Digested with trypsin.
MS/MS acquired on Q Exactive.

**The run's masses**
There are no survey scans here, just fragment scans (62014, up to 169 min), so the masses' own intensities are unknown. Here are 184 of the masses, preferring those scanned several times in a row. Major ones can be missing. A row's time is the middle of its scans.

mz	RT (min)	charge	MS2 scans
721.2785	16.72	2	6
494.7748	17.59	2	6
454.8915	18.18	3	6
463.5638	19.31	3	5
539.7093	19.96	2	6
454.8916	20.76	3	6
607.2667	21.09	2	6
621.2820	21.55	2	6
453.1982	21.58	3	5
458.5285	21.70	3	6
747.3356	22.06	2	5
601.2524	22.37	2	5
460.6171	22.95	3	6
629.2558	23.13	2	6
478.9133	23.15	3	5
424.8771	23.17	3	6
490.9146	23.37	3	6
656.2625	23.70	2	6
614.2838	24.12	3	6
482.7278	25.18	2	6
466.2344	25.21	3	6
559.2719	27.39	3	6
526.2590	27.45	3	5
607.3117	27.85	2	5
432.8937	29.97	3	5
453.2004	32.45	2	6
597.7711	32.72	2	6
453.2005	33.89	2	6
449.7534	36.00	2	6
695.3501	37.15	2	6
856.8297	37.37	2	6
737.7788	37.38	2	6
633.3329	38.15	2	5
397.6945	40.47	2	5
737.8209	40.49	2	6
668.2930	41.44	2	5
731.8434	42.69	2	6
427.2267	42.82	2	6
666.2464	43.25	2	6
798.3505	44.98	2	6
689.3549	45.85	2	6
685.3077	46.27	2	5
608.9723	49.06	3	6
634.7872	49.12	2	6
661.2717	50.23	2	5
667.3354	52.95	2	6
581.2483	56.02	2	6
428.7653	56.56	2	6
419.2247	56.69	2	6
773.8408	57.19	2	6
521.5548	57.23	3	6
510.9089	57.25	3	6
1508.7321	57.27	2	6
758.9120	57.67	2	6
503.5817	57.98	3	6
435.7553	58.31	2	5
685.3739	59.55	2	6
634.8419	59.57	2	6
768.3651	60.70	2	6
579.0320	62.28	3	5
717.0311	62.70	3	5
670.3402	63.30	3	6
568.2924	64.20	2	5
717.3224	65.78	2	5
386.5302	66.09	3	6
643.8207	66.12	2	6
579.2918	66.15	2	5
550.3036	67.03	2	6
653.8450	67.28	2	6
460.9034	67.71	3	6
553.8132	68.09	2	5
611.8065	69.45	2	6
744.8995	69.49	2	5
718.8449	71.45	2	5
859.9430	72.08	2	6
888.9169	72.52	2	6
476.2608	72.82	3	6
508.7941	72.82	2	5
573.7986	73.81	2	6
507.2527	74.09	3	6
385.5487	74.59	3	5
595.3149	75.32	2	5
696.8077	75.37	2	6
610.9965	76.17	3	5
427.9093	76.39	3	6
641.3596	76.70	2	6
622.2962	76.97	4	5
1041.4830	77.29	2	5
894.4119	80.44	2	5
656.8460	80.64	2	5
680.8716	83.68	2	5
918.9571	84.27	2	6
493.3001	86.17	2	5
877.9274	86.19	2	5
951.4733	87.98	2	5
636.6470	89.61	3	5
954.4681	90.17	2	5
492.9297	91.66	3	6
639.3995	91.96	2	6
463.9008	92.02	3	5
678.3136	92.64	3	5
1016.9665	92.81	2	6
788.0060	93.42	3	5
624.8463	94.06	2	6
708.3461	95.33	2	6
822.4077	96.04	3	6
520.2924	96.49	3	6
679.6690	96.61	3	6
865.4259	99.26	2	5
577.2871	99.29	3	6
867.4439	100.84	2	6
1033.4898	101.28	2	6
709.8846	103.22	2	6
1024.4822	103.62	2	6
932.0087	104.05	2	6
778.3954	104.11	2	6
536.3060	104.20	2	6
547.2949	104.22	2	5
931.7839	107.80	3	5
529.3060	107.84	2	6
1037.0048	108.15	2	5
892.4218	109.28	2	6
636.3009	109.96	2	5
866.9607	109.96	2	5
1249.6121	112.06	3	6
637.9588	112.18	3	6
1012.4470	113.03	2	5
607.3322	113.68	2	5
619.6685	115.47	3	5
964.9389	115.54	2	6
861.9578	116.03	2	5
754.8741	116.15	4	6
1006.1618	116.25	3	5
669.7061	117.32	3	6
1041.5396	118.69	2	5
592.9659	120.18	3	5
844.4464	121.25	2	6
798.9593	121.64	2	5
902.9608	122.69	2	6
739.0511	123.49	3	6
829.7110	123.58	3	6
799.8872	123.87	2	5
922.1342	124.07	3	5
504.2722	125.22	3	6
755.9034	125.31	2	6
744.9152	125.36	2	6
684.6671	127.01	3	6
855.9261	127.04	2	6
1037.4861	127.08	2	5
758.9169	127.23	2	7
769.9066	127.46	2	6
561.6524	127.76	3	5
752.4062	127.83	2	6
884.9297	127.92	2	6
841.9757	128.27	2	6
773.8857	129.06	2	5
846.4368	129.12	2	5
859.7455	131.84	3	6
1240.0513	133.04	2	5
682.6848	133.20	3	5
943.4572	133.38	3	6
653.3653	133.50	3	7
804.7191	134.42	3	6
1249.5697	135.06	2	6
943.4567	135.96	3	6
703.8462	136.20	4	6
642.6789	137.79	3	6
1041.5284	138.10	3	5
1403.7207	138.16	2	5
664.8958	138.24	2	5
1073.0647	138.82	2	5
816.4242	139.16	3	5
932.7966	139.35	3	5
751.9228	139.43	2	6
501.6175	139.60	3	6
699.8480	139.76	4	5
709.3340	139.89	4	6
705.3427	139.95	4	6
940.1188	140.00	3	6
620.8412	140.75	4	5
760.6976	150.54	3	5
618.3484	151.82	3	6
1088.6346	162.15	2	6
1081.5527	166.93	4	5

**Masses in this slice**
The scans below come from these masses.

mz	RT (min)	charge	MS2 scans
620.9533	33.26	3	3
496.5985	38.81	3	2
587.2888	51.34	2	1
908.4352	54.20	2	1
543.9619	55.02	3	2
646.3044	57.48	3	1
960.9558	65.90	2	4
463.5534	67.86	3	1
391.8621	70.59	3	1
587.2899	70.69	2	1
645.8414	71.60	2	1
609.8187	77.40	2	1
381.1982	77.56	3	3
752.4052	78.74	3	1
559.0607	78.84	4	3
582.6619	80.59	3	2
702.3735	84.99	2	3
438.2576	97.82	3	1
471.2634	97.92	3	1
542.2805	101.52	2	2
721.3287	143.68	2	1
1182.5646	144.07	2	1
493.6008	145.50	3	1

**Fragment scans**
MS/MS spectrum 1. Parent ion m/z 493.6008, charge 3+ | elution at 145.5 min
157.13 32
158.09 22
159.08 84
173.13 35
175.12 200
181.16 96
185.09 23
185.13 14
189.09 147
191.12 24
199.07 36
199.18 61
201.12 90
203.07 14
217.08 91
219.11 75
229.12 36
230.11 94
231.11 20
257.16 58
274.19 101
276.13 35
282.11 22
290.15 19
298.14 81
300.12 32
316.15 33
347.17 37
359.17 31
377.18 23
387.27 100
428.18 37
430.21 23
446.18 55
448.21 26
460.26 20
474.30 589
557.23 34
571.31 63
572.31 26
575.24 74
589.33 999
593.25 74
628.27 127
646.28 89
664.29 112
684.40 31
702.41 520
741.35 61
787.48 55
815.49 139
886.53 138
Top candidate: DTTGAFALIDSLVR (firm, 99%)
Peak labels: 157.13 -> AL-CO internal, 158.09 -> y1-NH3, 159.08 -> TG internal, 173.13 -> SL-CO internal, 175.12 -> y1, 185.13 -> AL internal, 189.09 -> a2, 191.12 -> AF-CO internal, 199.07 -> b2-H2O, 201.12 -> SL internal, 203.07 -> DS internal, 217.08 -> b2, 219.11 -> AF internal, 229.12 -> ID internal, 230.11 -> TGA internal, 257.16 -> y2-NH3, 274.19 -> y2, 276.13 -> GAF internal, 290.15 -> AFA internal, 298.14 -> IDS-H2O internal, 300.12 -> b3-H2O, 316.15 -> IDS internal, 347.17 -> GAFA internal, 377.18 -> TGAF internal, 387.27 -> y3, 428.18 -> b5-H2O, 446.18 -> b5, 474.30 -> y4, 571.31 -> y5-H2O, 575.24 -> b6-H2O, 589.33 -> y5, 593.25 -> b6, 646.28 -> b7-H2O, 664.29 -> b7, 684.40 -> y6-H2O, 702.41 -> y6, 815.49 -> y7, 886.53 -> y8

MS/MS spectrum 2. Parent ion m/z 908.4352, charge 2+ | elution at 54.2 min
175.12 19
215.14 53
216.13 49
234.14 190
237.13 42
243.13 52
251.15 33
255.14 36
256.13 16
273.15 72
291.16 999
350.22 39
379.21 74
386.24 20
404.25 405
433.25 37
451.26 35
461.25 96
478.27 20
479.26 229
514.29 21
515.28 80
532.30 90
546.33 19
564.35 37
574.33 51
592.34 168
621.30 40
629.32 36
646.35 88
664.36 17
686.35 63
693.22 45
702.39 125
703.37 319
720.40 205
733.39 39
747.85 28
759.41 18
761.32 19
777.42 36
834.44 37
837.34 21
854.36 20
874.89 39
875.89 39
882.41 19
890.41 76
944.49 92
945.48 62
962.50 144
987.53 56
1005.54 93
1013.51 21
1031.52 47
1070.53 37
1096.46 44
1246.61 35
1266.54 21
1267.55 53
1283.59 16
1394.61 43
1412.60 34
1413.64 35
Top candidate: EILHVQGGQC[Trioxidation]GNQIGSK (good, 90%)
Peak labels: 215.14 -> a2, 216.13 -> y2-H2O, 234.14 -> y2, 237.13 -> HV internal, 243.13 -> b2, 251.15 -> LH internal, 273.15 -> y3-H2O, 291.16 -> y3, 350.22 -> LHV internal, 386.24 -> y4-H2O, 404.25 -> y4, 478.27 -> LHVQ internal, 514.29 -> y5-H2O, 515.28 -> y5-NH3, 532.30 -> y5, 564.35 -> a5, 574.33 -> b5-H2O, 592.34 -> b5, 629.32 -> y6-NH3, 646.35 -> y6, 686.35 -> y7-NH3, 702.39 -> b6-H2O, 703.37 -> y7, 720.40 -> b6, 759.41 -> b7-H2O, 777.42 -> b7, 834.44 -> b8, 837.34 -> y8-NH3, 854.36 -> y8, 944.49 -> b9-H2O, 945.48 -> b9-NH3, 962.50 -> b9, 1096.46 -> y11, 1266.54 -> b12-H2O, 1394.61 -> b13-H2O, 1412.60 -> b13

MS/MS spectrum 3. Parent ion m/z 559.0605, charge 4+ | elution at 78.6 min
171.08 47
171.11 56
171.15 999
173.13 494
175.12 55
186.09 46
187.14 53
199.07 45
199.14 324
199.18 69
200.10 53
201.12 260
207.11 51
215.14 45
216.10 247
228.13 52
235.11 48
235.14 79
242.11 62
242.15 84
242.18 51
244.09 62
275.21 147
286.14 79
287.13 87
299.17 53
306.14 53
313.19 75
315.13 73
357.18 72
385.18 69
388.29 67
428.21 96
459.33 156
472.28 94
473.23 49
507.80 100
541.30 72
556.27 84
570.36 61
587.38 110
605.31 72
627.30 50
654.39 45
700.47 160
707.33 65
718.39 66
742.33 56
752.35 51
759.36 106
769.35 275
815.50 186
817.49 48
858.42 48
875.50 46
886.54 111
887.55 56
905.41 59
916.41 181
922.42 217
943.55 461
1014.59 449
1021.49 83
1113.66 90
Top candidate: VVTNADSKAAYVAGADLQALKK (firm, 99%)
Peak labels: 171.11 -> VA internal, 171.15 -> a2, 173.13 -> VT-CO internal, 186.09 -> NA internal, 199.14 -> b2, 200.10 -> QA internal, 201.12 -> VT internal, 207.11 -> AY-CO internal, 216.10 -> TN internal, 228.13 -> VAG internal, 235.11 -> AY internal, 242.15 -> LQ internal, 242.18 -> LK internal, 244.09 -> GAD internal, 275.21 -> y2, 287.13 -> TNA internal, 299.17 -> VAGA internal, 306.14 -> AAY internal, 313.19 -> LQA internal, 315.13 -> AGAD internal, 357.18 -> DLQ internal, 388.29 -> y3, 428.21 -> ADLQ internal, 459.33 -> y4, 472.28 -> y9++, 507.80 -> y10++, 570.36 -> y5-NH3, 587.38 -> y5, 700.47 -> y6, 815.50 -> y7, 886.54 -> y8, 943.55 -> y9, 1014.59 -> y10, 1113.66 -> y11

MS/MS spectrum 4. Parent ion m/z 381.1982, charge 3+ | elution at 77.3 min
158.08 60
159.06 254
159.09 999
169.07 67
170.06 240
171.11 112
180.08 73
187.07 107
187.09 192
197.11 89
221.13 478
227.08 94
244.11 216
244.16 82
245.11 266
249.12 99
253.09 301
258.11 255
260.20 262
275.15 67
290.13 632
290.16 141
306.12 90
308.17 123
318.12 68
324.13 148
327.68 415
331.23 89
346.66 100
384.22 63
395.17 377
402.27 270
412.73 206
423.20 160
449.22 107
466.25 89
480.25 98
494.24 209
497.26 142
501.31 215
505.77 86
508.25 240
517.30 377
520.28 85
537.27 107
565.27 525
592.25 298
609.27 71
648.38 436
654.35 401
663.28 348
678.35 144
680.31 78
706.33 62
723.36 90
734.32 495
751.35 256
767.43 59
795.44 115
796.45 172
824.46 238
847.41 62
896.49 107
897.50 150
Top candidate: MWGLHDAAIK (firm, 99%)
Peak labels: 159.09 -> imm. W, 258.11 -> DAA internal, 260.20 -> y2, 290.13 -> a2, 308.17 -> GLH internal, 318.12 -> b2, 324.13 -> HDA internal, 327.68 -> y6++, 331.23 -> y3, 384.22 -> y7++, 395.17 -> HDAA internal, 402.27 -> y4, 412.73 -> y8++, 423.20 -> GLHD internal, 497.26 -> y9-NH3++, 505.77 -> y9++, 517.30 -> y5, 654.35 -> y6, 767.43 -> y7, 824.46 -> y8

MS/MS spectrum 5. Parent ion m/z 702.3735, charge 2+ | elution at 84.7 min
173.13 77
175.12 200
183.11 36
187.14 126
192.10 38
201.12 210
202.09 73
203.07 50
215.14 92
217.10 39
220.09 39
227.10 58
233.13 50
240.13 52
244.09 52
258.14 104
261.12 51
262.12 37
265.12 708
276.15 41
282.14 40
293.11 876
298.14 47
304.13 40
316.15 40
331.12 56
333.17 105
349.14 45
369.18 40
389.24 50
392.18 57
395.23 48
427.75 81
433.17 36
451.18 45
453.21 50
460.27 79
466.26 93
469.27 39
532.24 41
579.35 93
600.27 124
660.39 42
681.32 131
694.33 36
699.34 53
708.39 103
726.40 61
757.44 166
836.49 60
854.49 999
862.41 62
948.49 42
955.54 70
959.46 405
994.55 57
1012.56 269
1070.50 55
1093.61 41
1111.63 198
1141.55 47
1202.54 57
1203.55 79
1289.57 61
Top candidate: YEVGTPP[Oxidation]ALALEK (tentative, 50%)
Peak labels: 258.14 -> y2-H2O, 265.12 -> a2, 276.15 -> y2, 282.14 -> PP[Oxidation]A internal, 293.11 -> b2, 369.18 -> GTPP[Oxidation] internal, 389.24 -> y3, 392.18 -> b3, 395.23 -> PP[Oxidation]AL internal, 427.75 -> y8++, 460.27 -> y4, 466.26 -> PP[Oxidation]ALA internal, 469.27 -> y9-H2O++, 532.24 -> b5-H2O, 579.35 -> PP[Oxidation]ALAL internal, 757.44 -> y7, 836.49 -> y8-H2O, 854.49 -> y8, 955.54 -> y9, 994.55 -> y10-H2O, 1012.56 -> y10, 1093.61 -> y11-H2O, 1111.63 -> y11

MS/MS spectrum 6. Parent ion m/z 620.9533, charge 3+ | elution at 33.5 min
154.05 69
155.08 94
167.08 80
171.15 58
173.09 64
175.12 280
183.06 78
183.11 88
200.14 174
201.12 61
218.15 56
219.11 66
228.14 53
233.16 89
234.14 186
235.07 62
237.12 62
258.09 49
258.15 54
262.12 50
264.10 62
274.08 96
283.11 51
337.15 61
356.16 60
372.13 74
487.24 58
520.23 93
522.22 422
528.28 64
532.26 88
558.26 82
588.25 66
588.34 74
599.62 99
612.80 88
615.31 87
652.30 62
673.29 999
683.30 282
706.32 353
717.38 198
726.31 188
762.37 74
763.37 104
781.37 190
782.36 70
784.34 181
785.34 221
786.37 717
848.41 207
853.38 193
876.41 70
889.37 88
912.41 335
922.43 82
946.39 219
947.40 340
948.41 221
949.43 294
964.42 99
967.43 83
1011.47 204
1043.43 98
Top candidate: TREGNDLYME[Methyl]M[Oxidation]KESK (speculative, 30%); TREGNDLYMEM[Oxidation]KE[Methyl]SK (speculative, 30%); TREGNDLYMEM[Oxidation]K[Methyl]ESK (speculative, 25%)
The fragments leave the site open.
Peak labels (best match): 173.09 -> y3-H2O++, 234.14 -> y2, 258.15 -> b2, 337.15 -> b6++, 558.26 -> b5, 599.62 -> precursor-CH4SO+++, 652.30 -> y10++, 673.29 -> b6, 717.38 -> y6-CH4SO, 763.37 -> y6-H2O, 781.37 -> y6, 786.37 -> b7, 848.41 -> y7-CH4SO, 912.41 -> y7, 949.43 -> b8

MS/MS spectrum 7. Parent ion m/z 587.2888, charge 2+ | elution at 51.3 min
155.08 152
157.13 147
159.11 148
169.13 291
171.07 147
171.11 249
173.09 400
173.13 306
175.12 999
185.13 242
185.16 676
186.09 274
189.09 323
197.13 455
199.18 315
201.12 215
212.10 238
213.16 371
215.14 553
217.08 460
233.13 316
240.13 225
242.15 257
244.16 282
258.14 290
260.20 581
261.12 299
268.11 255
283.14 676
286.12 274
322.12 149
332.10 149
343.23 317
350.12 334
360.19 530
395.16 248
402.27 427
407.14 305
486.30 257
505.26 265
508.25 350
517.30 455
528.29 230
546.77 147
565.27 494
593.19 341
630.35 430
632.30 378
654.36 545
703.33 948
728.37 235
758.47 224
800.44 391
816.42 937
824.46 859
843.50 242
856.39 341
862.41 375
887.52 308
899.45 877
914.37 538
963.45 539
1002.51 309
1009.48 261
Against scan 4, this peptide measures about 31.99 Da heavier. Recurring here: that scan's y2, y4, y5, y6 and y8. Moved by the same mass: that scan's b2 to 350.12.
Top candidate: M[Dioxidation]WGLHDAAIK (fair, 70%); MW[Dioxidation]GLHDAAIK (speculative, 20%)
The fragments leave the site open.
Peak labels (best match): 260.20 -> y2, 322.12 -> a2, 332.10 -> b2-H2O, 350.12 -> b2, 402.27 -> y4, 407.14 -> b3, 517.30 -> y5, 654.36 -> y6, 824.46 -> y8, 914.37 -> b8

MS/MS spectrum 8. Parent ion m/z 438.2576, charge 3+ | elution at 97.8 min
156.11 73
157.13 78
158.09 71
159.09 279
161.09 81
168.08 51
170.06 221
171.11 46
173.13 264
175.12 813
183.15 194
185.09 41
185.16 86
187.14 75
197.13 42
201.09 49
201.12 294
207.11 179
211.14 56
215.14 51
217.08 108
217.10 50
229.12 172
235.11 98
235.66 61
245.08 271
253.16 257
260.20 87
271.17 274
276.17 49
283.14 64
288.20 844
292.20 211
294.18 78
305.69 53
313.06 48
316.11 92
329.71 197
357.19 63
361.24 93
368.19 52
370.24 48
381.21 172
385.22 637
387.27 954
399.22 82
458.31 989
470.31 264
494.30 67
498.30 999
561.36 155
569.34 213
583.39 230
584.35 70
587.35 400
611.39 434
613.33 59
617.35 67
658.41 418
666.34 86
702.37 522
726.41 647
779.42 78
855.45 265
Top candidate: LRDLLDEAIVR (good, 95%)
Peak labels: 158.09 -> y1-NH3, 175.12 -> y1, 201.09 -> EA internal, 201.12 -> DL-CO internal, 217.08 -> DE-CO internal, 229.12 -> DL internal, 245.08 -> DE internal, 253.16 -> b2-NH3, 294.18 -> y5++, 316.11 -> DEA internal, 368.19 -> b3-NH3, 370.24 -> y3-NH3, 385.22 -> b3, 387.27 -> y3, 399.22 -> y7-H2O++, 458.31 -> y4, 470.31 -> a4, 498.30 -> b4, 569.34 -> y5-H2O, 583.39 -> a5, 587.35 -> y5, 611.39 -> b5, 702.37 -> y6, 726.41 -> b6, 855.45 -> b7

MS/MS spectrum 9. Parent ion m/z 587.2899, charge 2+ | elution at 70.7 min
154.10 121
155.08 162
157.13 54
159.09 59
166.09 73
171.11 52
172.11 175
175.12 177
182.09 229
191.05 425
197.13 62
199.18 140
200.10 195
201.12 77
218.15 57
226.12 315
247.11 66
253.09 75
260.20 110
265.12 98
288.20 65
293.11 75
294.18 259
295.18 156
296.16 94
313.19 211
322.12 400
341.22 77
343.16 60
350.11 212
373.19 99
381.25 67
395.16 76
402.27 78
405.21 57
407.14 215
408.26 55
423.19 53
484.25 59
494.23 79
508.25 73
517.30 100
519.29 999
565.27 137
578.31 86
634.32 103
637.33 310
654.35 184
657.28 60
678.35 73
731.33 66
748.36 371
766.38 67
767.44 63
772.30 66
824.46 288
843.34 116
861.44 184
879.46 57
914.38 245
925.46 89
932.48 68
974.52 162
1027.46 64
Against scan 4, this peptide measures about 31.99 Da heavier. The peaks in common include scan 4's y2, y4, y5, y6, y7 and y8. Shifted by that mass: scan 4's b2 to 350.11.
Top candidate: M[Oxidation]W[Oxidation]GLHDAAIK (good, 90%)
Peak labels: 159.09 -> imm. W, 260.20 -> y2, 322.12 -> a2, 350.11 -> b2, 373.19 -> W[Oxidation]GL internal, 395.16 -> HDAA internal, 402.27 -> y4, 407.14 -> b3, 517.30 -> y5, 637.33 -> y6-NH3, 654.35 -> y6, 657.28 -> b5, 767.44 -> y7, 772.30 -> b6, 824.46 -> y8, 843.34 -> b7, 914.38 -> b8, 1027.46 -> b9

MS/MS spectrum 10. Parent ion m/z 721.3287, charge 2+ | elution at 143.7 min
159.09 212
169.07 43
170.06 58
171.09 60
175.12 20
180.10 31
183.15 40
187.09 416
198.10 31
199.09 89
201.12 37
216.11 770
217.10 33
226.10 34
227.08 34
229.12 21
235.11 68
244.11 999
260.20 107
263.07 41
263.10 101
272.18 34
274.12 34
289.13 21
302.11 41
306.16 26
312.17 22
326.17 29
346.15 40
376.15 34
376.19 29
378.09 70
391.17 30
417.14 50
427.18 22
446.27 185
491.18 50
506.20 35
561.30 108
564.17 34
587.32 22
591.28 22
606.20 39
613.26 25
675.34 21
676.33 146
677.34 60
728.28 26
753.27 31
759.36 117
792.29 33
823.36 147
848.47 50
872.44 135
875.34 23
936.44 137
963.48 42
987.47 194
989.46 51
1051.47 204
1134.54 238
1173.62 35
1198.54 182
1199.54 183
Top candidate: GWFDLM[Oxidation]DDWLK (firm, 99%)
Peak labels: 159.09 -> imm. W, 201.12 -> DL-CO internal, 216.11 -> a2, 226.10 -> b2-H2O, 229.12 -> DL internal, 235.11 -> FD-CO internal, 244.11 -> b2, 260.20 -> y2, 263.07 -> M[Oxidation]D internal, 263.10 -> FD internal, 274.12 -> DW-CO internal, 302.11 -> DW internal, 376.15 -> DLM[Oxidation] internal, 376.19 -> FDL internal, 378.09 -> M[Oxidation]DD internal, 391.17 -> b3, 417.14 -> DDW internal, 446.27 -> y3, 491.18 -> DLM[Oxidation]D internal, 506.20 -> b4, 561.30 -> y4, 564.17 -> M[Oxidation]DDW internal, 676.33 -> y5, 759.36 -> y6-CH4SO, 823.36 -> y6, 872.44 -> y7-CH4SO, 936.44 -> y7, 987.47 -> y8-CH4SO, 1051.47 -> y8, 1134.54 -> y9-CH4SO, 1198.54 -> y9, 1199.54 -> y9 isotope

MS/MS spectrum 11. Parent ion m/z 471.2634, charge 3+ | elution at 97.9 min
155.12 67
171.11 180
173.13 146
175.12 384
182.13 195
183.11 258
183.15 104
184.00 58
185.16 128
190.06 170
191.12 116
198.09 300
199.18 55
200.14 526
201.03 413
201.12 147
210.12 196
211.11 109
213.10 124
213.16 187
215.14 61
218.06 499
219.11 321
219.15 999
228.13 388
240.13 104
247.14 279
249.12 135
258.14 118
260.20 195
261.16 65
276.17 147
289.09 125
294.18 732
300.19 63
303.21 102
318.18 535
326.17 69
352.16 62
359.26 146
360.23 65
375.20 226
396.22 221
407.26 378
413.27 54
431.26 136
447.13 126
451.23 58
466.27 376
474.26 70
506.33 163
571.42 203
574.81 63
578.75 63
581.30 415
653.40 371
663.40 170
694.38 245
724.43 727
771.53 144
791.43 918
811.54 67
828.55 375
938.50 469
Top candidate: FVQVFPLDYKR (firm, 99%)
Peak labels: 175.12 -> y1, 219.15 -> a2, 247.14 -> b2, 303.21 -> y2, 326.17 -> PLD internal, 375.20 -> b3, 396.22 -> y6++, 466.27 -> y3, 474.26 -> b4, 574.81 -> y9-NH3++, 581.30 -> y4, 694.38 -> y5, 791.43 -> y6, 938.50 -> y7

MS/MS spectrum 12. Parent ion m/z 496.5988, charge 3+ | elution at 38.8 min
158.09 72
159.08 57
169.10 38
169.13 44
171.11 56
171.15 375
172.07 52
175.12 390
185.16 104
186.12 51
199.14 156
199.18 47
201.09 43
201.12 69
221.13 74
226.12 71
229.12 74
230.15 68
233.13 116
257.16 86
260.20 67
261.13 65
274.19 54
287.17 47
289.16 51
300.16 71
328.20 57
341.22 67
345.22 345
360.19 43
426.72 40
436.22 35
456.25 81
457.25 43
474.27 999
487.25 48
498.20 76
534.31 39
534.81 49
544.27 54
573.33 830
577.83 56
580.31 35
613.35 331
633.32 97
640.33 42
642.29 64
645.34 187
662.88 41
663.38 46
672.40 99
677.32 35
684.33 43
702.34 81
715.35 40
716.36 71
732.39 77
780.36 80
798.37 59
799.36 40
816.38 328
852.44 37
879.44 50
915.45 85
Top candidate: TKGEAGTGNVVEAVR (firm, 99%)
Peak labels: 158.09 -> y1-NH3, 159.08 -> GT internal, 171.11 -> AV internal, 171.15 -> VV-CO internal, 172.07 -> GN internal, 175.12 -> y1, 186.12 -> KG internal, 199.14 -> VV internal, 201.09 -> EA internal, 201.12 -> VE-CO internal, 229.12 -> VE internal, 230.15 -> b2, 257.16 -> y2-NH3, 274.19 -> y2, 287.17 -> b3, 300.16 -> VEA internal, 328.20 -> y3-NH3, 345.22 -> y3, 456.25 -> y4-H2O, 474.27 -> y4, 487.25 -> b5, 544.27 -> b6, 573.33 -> y5, 672.40 -> y6, 684.33 -> b8-H2O, 702.34 -> b8, 798.37 -> b9-H2O, 799.36 -> b9-NH3, 816.38 -> b9, 915.45 -> b10

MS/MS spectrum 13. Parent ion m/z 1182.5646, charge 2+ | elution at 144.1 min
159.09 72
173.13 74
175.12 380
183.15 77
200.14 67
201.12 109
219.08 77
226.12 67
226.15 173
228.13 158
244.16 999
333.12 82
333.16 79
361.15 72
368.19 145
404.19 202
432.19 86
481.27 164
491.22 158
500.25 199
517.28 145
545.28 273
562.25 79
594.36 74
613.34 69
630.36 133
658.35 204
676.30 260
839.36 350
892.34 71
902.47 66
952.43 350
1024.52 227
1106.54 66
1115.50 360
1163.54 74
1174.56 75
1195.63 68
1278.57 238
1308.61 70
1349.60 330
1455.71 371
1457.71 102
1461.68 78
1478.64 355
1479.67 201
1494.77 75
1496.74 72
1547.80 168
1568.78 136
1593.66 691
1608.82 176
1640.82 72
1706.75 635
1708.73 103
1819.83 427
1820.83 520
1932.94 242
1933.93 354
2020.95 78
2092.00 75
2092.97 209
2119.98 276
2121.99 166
Top candidate: AM[Oxidation]GGVLLIDEAYYLYNASNDR (firm, 99%)
Peak labels: 175.12 -> y1, 219.08 -> b2, 333.12 -> b4, 361.15 -> M[Oxidation]GGV internal, 368.19 -> b5-CH4SO, 404.19 -> y3, 432.19 -> b5, 481.27 -> b6-CH4SO, 491.22 -> y4, 517.28 -> a6, 545.28 -> b6, 562.25 -> y5, 594.36 -> b7-CH4SO, 630.36 -> a7, 658.35 -> b7, 676.30 -> y6, 839.36 -> y7, 952.43 -> y8, 1115.50 -> y9, 1278.57 -> y10, 1349.60 -> y11, 1478.64 -> y12, 1593.66 -> y13, 1706.75 -> y14, 1819.83 -> y15, 1820.83 -> y15 isotope, 1932.94 -> y16, 1933.93 -> y16 isotope

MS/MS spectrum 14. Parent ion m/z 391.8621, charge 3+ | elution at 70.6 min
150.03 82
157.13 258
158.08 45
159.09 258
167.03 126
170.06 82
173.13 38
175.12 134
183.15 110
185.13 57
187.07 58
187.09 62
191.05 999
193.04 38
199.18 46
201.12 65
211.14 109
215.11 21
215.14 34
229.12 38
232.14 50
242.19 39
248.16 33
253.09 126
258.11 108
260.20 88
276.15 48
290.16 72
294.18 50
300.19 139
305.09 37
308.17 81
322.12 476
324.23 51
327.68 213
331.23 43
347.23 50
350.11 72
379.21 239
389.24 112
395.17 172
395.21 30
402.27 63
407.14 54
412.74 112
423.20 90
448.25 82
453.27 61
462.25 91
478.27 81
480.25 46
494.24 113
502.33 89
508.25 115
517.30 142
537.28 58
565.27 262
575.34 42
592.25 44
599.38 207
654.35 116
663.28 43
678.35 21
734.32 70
Top candidate: MW[Dioxidation]GLHDAAIK (tentative, 45%); M[Dioxidation]WGLHDAAIK (tentative, 45%)
The fragments leave the site open.
Peak labels (best match): 159.09 -> imm. W, 242.19 -> y2-H2O, 258.11 -> DAA internal, 260.20 -> y2, 308.17 -> GLH internal, 322.12 -> a2, 327.68 -> y6++, 331.23 -> y3, 350.11 -> b2, 395.17 -> HDAA internal, 402.27 -> y4, 407.14 -> b3, 412.74 -> y8++, 423.20 -> GLHD internal, 517.30 -> y5, 654.35 -> y6

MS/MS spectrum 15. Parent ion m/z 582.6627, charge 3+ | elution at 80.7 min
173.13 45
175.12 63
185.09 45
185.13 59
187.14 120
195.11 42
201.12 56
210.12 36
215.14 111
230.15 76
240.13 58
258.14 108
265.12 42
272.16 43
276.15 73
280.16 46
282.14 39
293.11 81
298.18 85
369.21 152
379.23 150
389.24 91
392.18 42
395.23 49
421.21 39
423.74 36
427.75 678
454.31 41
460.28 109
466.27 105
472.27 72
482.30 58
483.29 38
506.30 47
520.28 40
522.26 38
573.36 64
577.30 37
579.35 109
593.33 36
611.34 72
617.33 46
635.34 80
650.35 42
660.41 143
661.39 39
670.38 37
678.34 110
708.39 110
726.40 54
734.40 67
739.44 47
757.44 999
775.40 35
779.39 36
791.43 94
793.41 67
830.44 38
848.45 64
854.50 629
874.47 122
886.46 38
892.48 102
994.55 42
Top candidate: LTKYEVGTPP[Oxidation]ALALEK (fair, 75%)
Peak labels: 185.09 -> P[Oxidation]A internal, 185.13 -> AL internal, 187.14 -> a2, 215.14 -> b2, 230.15 -> TK internal, 258.14 -> y2-H2O, 265.12 -> YE-CO internal, 276.15 -> y2, 282.14 -> PP[Oxidation]A internal, 293.11 -> YE internal, 298.18 -> P[Oxidation]AL internal, 369.21 -> P[Oxidation]ALA internal, 379.23 -> y7++, 389.24 -> y3, 395.23 -> PP[Oxidation]AL internal, 421.21 -> KYE internal, 427.75 -> y8++, 460.28 -> y4, 466.27 -> PP[Oxidation]ALA internal, 482.30 -> P[Oxidation]ALAL internal, 506.30 -> b4, 520.28 -> KYEV internal, 522.26 -> TKYE internal, 573.36 -> y5, 579.35 -> PP[Oxidation]ALAL internal, 611.34 -> P[Oxidation]ALALE internal, 617.33 -> b5-H2O, 635.34 -> b5, 734.40 -> b6, 739.44 -> y7-H2O, 757.44 -> y7, 791.43 -> b7, 854.50 -> y8, 874.47 -> b8-H2O, 892.48 -> b8, 994.55 -> y10-H2O

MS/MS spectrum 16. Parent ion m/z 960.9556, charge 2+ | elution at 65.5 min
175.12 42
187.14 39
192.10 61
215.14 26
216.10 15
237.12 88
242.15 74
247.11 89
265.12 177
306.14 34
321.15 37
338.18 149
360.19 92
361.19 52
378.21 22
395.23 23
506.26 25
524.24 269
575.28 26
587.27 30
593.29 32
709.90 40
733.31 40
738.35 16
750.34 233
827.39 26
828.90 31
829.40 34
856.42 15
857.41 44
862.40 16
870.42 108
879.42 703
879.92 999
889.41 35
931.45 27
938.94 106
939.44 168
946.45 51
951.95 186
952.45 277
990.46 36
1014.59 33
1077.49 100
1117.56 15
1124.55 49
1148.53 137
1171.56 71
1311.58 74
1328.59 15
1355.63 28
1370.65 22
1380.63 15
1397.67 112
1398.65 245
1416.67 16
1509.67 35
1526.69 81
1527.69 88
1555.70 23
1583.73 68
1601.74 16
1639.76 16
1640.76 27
Top candidate: YTIQSYASTRPEGERY (firm, 99%)
Peak labels: 187.14 -> TI-CO internal, 215.14 -> TI internal, 216.10 -> QS internal, 237.12 -> a2, 242.15 -> IQ internal, 247.11 -> b2-H2O, 265.12 -> b2, 321.15 -> y2-NH3, 338.18 -> y2, 360.19 -> b3-H2O, 378.21 -> b3, 506.26 -> b4, 524.24 -> y4, 575.28 -> b5-H2O, 593.29 -> b5, 733.31 -> y6-NH3, 750.34 -> y6, 827.39 -> b7, 828.90 -> y14++, 829.40 -> y14++ isotope, 870.42 -> b15++, 879.42 -> y15++, 879.92 -> y15++ isotope, 889.41 -> y7-NH3, 951.95 -> precursor-H2O++, 952.45 -> precursor-NH3++, 990.46 -> y8-NH3, 1077.49 -> y9-NH3, 1148.53 -> y10-NH3, 1171.56 -> b10, 1380.63 -> b12-NH3, 1397.67 -> b12, 1526.69 -> y13-NH3, 1527.69 -> y13-NH3 isotope, 1583.73 -> b14, 1639.76 -> y14-NH3, 1640.76 -> y14-NH3 isotope

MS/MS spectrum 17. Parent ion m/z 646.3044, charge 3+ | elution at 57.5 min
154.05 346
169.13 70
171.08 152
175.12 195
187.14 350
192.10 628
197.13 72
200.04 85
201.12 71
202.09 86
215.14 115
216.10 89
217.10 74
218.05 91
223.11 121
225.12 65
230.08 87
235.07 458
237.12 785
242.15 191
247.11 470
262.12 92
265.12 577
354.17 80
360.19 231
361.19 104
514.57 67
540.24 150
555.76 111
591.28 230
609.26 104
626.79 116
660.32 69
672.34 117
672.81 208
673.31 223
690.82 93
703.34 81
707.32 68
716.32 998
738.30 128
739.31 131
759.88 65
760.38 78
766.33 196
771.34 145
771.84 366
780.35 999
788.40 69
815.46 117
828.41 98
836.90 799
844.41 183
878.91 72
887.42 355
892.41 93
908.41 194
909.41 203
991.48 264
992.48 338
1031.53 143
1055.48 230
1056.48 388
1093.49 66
Top candidate: unknown

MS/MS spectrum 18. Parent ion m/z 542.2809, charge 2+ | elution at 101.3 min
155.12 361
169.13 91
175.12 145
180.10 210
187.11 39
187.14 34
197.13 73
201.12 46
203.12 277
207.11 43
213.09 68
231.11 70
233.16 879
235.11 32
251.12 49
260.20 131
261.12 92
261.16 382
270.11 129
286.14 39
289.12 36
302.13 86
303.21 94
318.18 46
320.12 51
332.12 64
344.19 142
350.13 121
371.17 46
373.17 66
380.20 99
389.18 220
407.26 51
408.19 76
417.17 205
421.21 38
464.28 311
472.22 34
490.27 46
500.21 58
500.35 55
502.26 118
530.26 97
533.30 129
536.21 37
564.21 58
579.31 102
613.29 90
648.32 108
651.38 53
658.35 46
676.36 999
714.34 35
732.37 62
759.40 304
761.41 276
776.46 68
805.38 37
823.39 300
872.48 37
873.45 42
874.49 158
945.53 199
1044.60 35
Top candidate: FLM[Oxidation]PDGFLK (firm, 99%)
Peak labels: 213.09 -> PD internal, 233.16 -> a2, 260.20 -> y2, 261.12 -> LM[Oxidation] internal, 261.16 -> b2, 270.11 -> PDG internal, 318.18 -> GFL internal, 320.12 -> DGF internal, 344.19 -> b3-CH4SO, 380.20 -> a3, 407.26 -> y3, 408.19 -> b3, 417.17 -> PDGF internal, 464.28 -> y4, 530.26 -> PDGFL internal, 579.31 -> y5, 613.29 -> b6-CH4SO, 658.35 -> y6-H2O, 676.36 -> y6, 759.40 -> y7-CH4SO, 805.38 -> y7-H2O, 823.39 -> y7, 872.48 -> y8-CH4SO

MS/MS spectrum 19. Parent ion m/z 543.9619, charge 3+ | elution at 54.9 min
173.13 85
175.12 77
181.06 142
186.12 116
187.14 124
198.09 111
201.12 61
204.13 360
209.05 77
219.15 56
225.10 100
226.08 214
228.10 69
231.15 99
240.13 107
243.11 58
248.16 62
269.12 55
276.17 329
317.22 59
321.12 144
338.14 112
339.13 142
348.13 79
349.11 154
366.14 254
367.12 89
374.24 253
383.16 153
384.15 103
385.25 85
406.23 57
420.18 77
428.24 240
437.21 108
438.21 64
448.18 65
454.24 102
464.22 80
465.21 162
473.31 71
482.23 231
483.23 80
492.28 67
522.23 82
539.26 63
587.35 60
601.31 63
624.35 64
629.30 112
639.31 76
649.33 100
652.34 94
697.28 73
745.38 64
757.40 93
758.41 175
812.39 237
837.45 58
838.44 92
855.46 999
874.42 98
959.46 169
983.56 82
Top candidate: QNGTVFKPGNNVGIGK (firm, 99%)
Peak labels: 173.13 -> TV-CO internal, 186.12 -> y2-H2O, 201.12 -> TV internal, 204.13 -> y2, 225.10 -> b2-H2O, 226.08 -> b2-NH3, 243.11 -> b2, 269.12 -> PGN internal, 276.17 -> FK internal, 317.22 -> y3, 374.24 -> y4, 383.16 -> b4-H2O, 384.15 -> b4-NH3, 428.24 -> y9++, 473.31 -> y5, 482.23 -> b5-H2O, 492.28 -> y10++, 539.26 -> PGNNVG internal, 587.35 -> y6, 629.30 -> b6-H2O, 757.40 -> b7-H2O, 758.41 -> y8, 838.44 -> y9-NH3, 855.46 -> y9, 983.56 -> y10

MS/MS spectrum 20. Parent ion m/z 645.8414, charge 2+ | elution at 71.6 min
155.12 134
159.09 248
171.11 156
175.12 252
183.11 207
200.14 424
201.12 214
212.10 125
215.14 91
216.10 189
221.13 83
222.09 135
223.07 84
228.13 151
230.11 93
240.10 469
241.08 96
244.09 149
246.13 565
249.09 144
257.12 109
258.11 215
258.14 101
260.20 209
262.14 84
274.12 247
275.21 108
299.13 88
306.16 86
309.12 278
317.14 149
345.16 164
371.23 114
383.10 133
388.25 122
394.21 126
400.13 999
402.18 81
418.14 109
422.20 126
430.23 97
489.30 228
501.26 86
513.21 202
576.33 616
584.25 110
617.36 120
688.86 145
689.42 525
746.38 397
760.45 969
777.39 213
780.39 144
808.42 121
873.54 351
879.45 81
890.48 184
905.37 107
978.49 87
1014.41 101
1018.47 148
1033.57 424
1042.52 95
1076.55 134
Top candidate: EQC[Carbamidomethyl]LALSTQLK (firm, 99%)
Peak labels: 183.11 -> LS-H2O internal, 201.12 -> LS internal, 230.11 -> a2, 240.10 -> b2-H2O, 241.08 -> b2-NH3, 246.13 -> C[Carbamidomethyl]L-CO internal, 258.11 -> b2, 260.20 -> y2, 274.12 -> C[Carbamidomethyl]L internal, 299.13 -> STQ-H2O internal, 317.14 -> STQ internal, 345.16 -> C[Carbamidomethyl]LA internal, 371.23 -> y3-NH3, 388.25 -> y3, 400.13 -> b3-H2O, 402.18 -> QC[Carbamidomethyl]L internal, 418.14 -> b3, 430.23 -> LSTQ internal, 489.30 -> y4, 513.21 -> b4-H2O, 576.33 -> y5, 584.25 -> b5-H2O, 689.42 -> y6, 760.45 -> y7, 873.54 -> y8, 1033.57 -> y9

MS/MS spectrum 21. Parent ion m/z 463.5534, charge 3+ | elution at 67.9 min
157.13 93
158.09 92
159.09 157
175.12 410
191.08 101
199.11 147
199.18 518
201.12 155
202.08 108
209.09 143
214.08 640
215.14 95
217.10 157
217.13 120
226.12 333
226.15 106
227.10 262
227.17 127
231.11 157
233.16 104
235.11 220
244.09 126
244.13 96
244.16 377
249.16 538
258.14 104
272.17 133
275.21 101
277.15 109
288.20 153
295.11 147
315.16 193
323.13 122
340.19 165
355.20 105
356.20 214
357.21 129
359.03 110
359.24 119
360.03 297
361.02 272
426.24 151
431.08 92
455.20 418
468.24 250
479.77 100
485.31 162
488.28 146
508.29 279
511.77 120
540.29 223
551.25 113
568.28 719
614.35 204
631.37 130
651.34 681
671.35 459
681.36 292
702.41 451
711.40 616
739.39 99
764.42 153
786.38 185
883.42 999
Top candidate: FDDKPDYGYLR (firm, 99%)
Peak labels: 158.09 -> y1-NH3, 175.12 -> y1, 235.11 -> a2, 288.20 -> y2, 508.29 -> y4, 671.35 -> y5, 786.38 -> y6, 883.42 -> y7

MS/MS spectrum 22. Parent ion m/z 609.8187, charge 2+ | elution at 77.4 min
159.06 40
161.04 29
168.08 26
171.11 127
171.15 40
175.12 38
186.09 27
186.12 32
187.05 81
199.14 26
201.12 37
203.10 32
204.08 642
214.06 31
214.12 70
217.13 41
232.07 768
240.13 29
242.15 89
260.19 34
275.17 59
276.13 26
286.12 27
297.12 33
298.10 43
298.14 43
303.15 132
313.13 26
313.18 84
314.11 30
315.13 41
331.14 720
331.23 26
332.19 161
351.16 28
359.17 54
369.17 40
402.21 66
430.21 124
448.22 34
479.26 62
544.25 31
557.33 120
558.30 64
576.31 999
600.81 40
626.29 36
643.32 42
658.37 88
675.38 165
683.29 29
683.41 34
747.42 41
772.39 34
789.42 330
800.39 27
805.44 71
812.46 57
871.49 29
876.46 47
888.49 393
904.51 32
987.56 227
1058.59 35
Top candidate: C[Carbamidomethyl]AVVNVPFGGAK (firm, 99%)
Peak labels: 171.11 -> AV internal, 171.15 -> VV-CO internal, 186.09 -> GGA internal, 186.12 -> VN-CO internal, 199.14 -> VV internal, 201.12 -> y2-NH3, 204.08 -> a2, 214.06 -> b2-H2O, 214.12 -> VN internal, 232.07 -> b2, 275.17 -> y3, 303.15 -> a3, 313.13 -> b3-H2O, 313.18 -> VVN internal, 331.14 -> b3, 332.19 -> y4, 359.17 -> PFGG internal, 402.21 -> a4, 430.21 -> b4, 479.26 -> y5, 544.25 -> b5, 576.31 -> y6, 600.81 -> precursor-H2O++, 626.29 -> b6-NH3, 643.32 -> b6, 675.38 -> y7, 772.39 -> y8-NH3, 789.42 -> y8, 888.49 -> y9, 987.56 -> y10, 1058.59 -> y11

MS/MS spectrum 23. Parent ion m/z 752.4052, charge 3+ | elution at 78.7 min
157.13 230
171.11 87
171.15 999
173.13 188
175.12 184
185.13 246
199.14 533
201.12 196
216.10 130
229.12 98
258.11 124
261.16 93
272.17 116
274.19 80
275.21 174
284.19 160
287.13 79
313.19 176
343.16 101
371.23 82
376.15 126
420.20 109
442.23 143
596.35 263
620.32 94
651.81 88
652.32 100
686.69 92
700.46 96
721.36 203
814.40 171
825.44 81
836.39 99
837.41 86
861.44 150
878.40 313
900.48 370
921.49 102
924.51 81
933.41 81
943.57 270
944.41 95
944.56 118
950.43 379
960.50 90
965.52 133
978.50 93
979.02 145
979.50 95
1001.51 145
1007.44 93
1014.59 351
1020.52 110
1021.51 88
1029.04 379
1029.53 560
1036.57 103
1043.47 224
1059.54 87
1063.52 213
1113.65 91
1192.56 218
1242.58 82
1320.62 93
Top candidate: VVTNADSKAAYVAGADLQALKK and a sodium ion in place of a proton (+21.982 Da), position not fixed by the fragments (tentative, 40%)
Peak labels: 171.15 -> a2, 199.14 -> b2, 275.21 -> y2, 287.13 -> TNA internal, 313.19 -> LQA internal, 700.46 -> y6, 837.41 -> b8, 921.49 -> y18++, 943.57 -> y9, 978.50 -> y19++, 1014.59 -> y10, 1020.52 -> y20-NH3++, 1029.04 -> y20++, 1029.53 -> y20++ isotope, 1113.65 -> y11

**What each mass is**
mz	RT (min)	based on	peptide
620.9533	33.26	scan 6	TREGNDLYME[Methyl]M[Oxidation]KESK (site uncertain)
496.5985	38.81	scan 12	TKGEAGTGNVVEAVR
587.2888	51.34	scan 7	M[Dioxidation]WGLHDAAIK (site uncertain)
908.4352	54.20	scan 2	EILHVQGGQC[Trioxidation]GNQIGSK
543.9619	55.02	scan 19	QNGTVFKPGNNVGIGK
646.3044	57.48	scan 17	no label
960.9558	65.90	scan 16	YTIQSYASTRPEGERY
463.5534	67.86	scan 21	FDDKPDYGYLR
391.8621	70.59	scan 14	MW[Dioxidation]GLHDAAIK (site uncertain)
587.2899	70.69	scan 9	M[Oxidation]W[Oxidation]GLHDAAIK
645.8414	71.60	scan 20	EQC[Carbamidomethyl]LALSTQLK
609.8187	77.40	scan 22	C[Carbamidomethyl]AVVNVPFGGAK
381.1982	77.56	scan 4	MWGLHDAAIK
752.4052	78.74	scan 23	VVTNADSKAAYVAGADLQALKK + a sodium ion in place of a proton (+21.982 Da) (site open) (only a guess)
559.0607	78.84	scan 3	VVTNADSKAAYVAGADLQALKK
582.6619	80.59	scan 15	LTKYEVGTPP[Oxidation]ALALEK (uncertain)
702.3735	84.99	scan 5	YEVGTPP[Oxidation]ALALEK (uncertain)
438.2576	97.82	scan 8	LRDLLDEAIVR
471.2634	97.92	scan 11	FVQVFPLDYKR
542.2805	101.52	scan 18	FLM[Oxidation]PDGFLK
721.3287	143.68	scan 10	GWFDLM[Oxidation]DDWLK
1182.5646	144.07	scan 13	AM[Oxidation]GGVLLIDEAYYLYNASNDR
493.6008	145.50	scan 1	DTTGAFALIDSLVR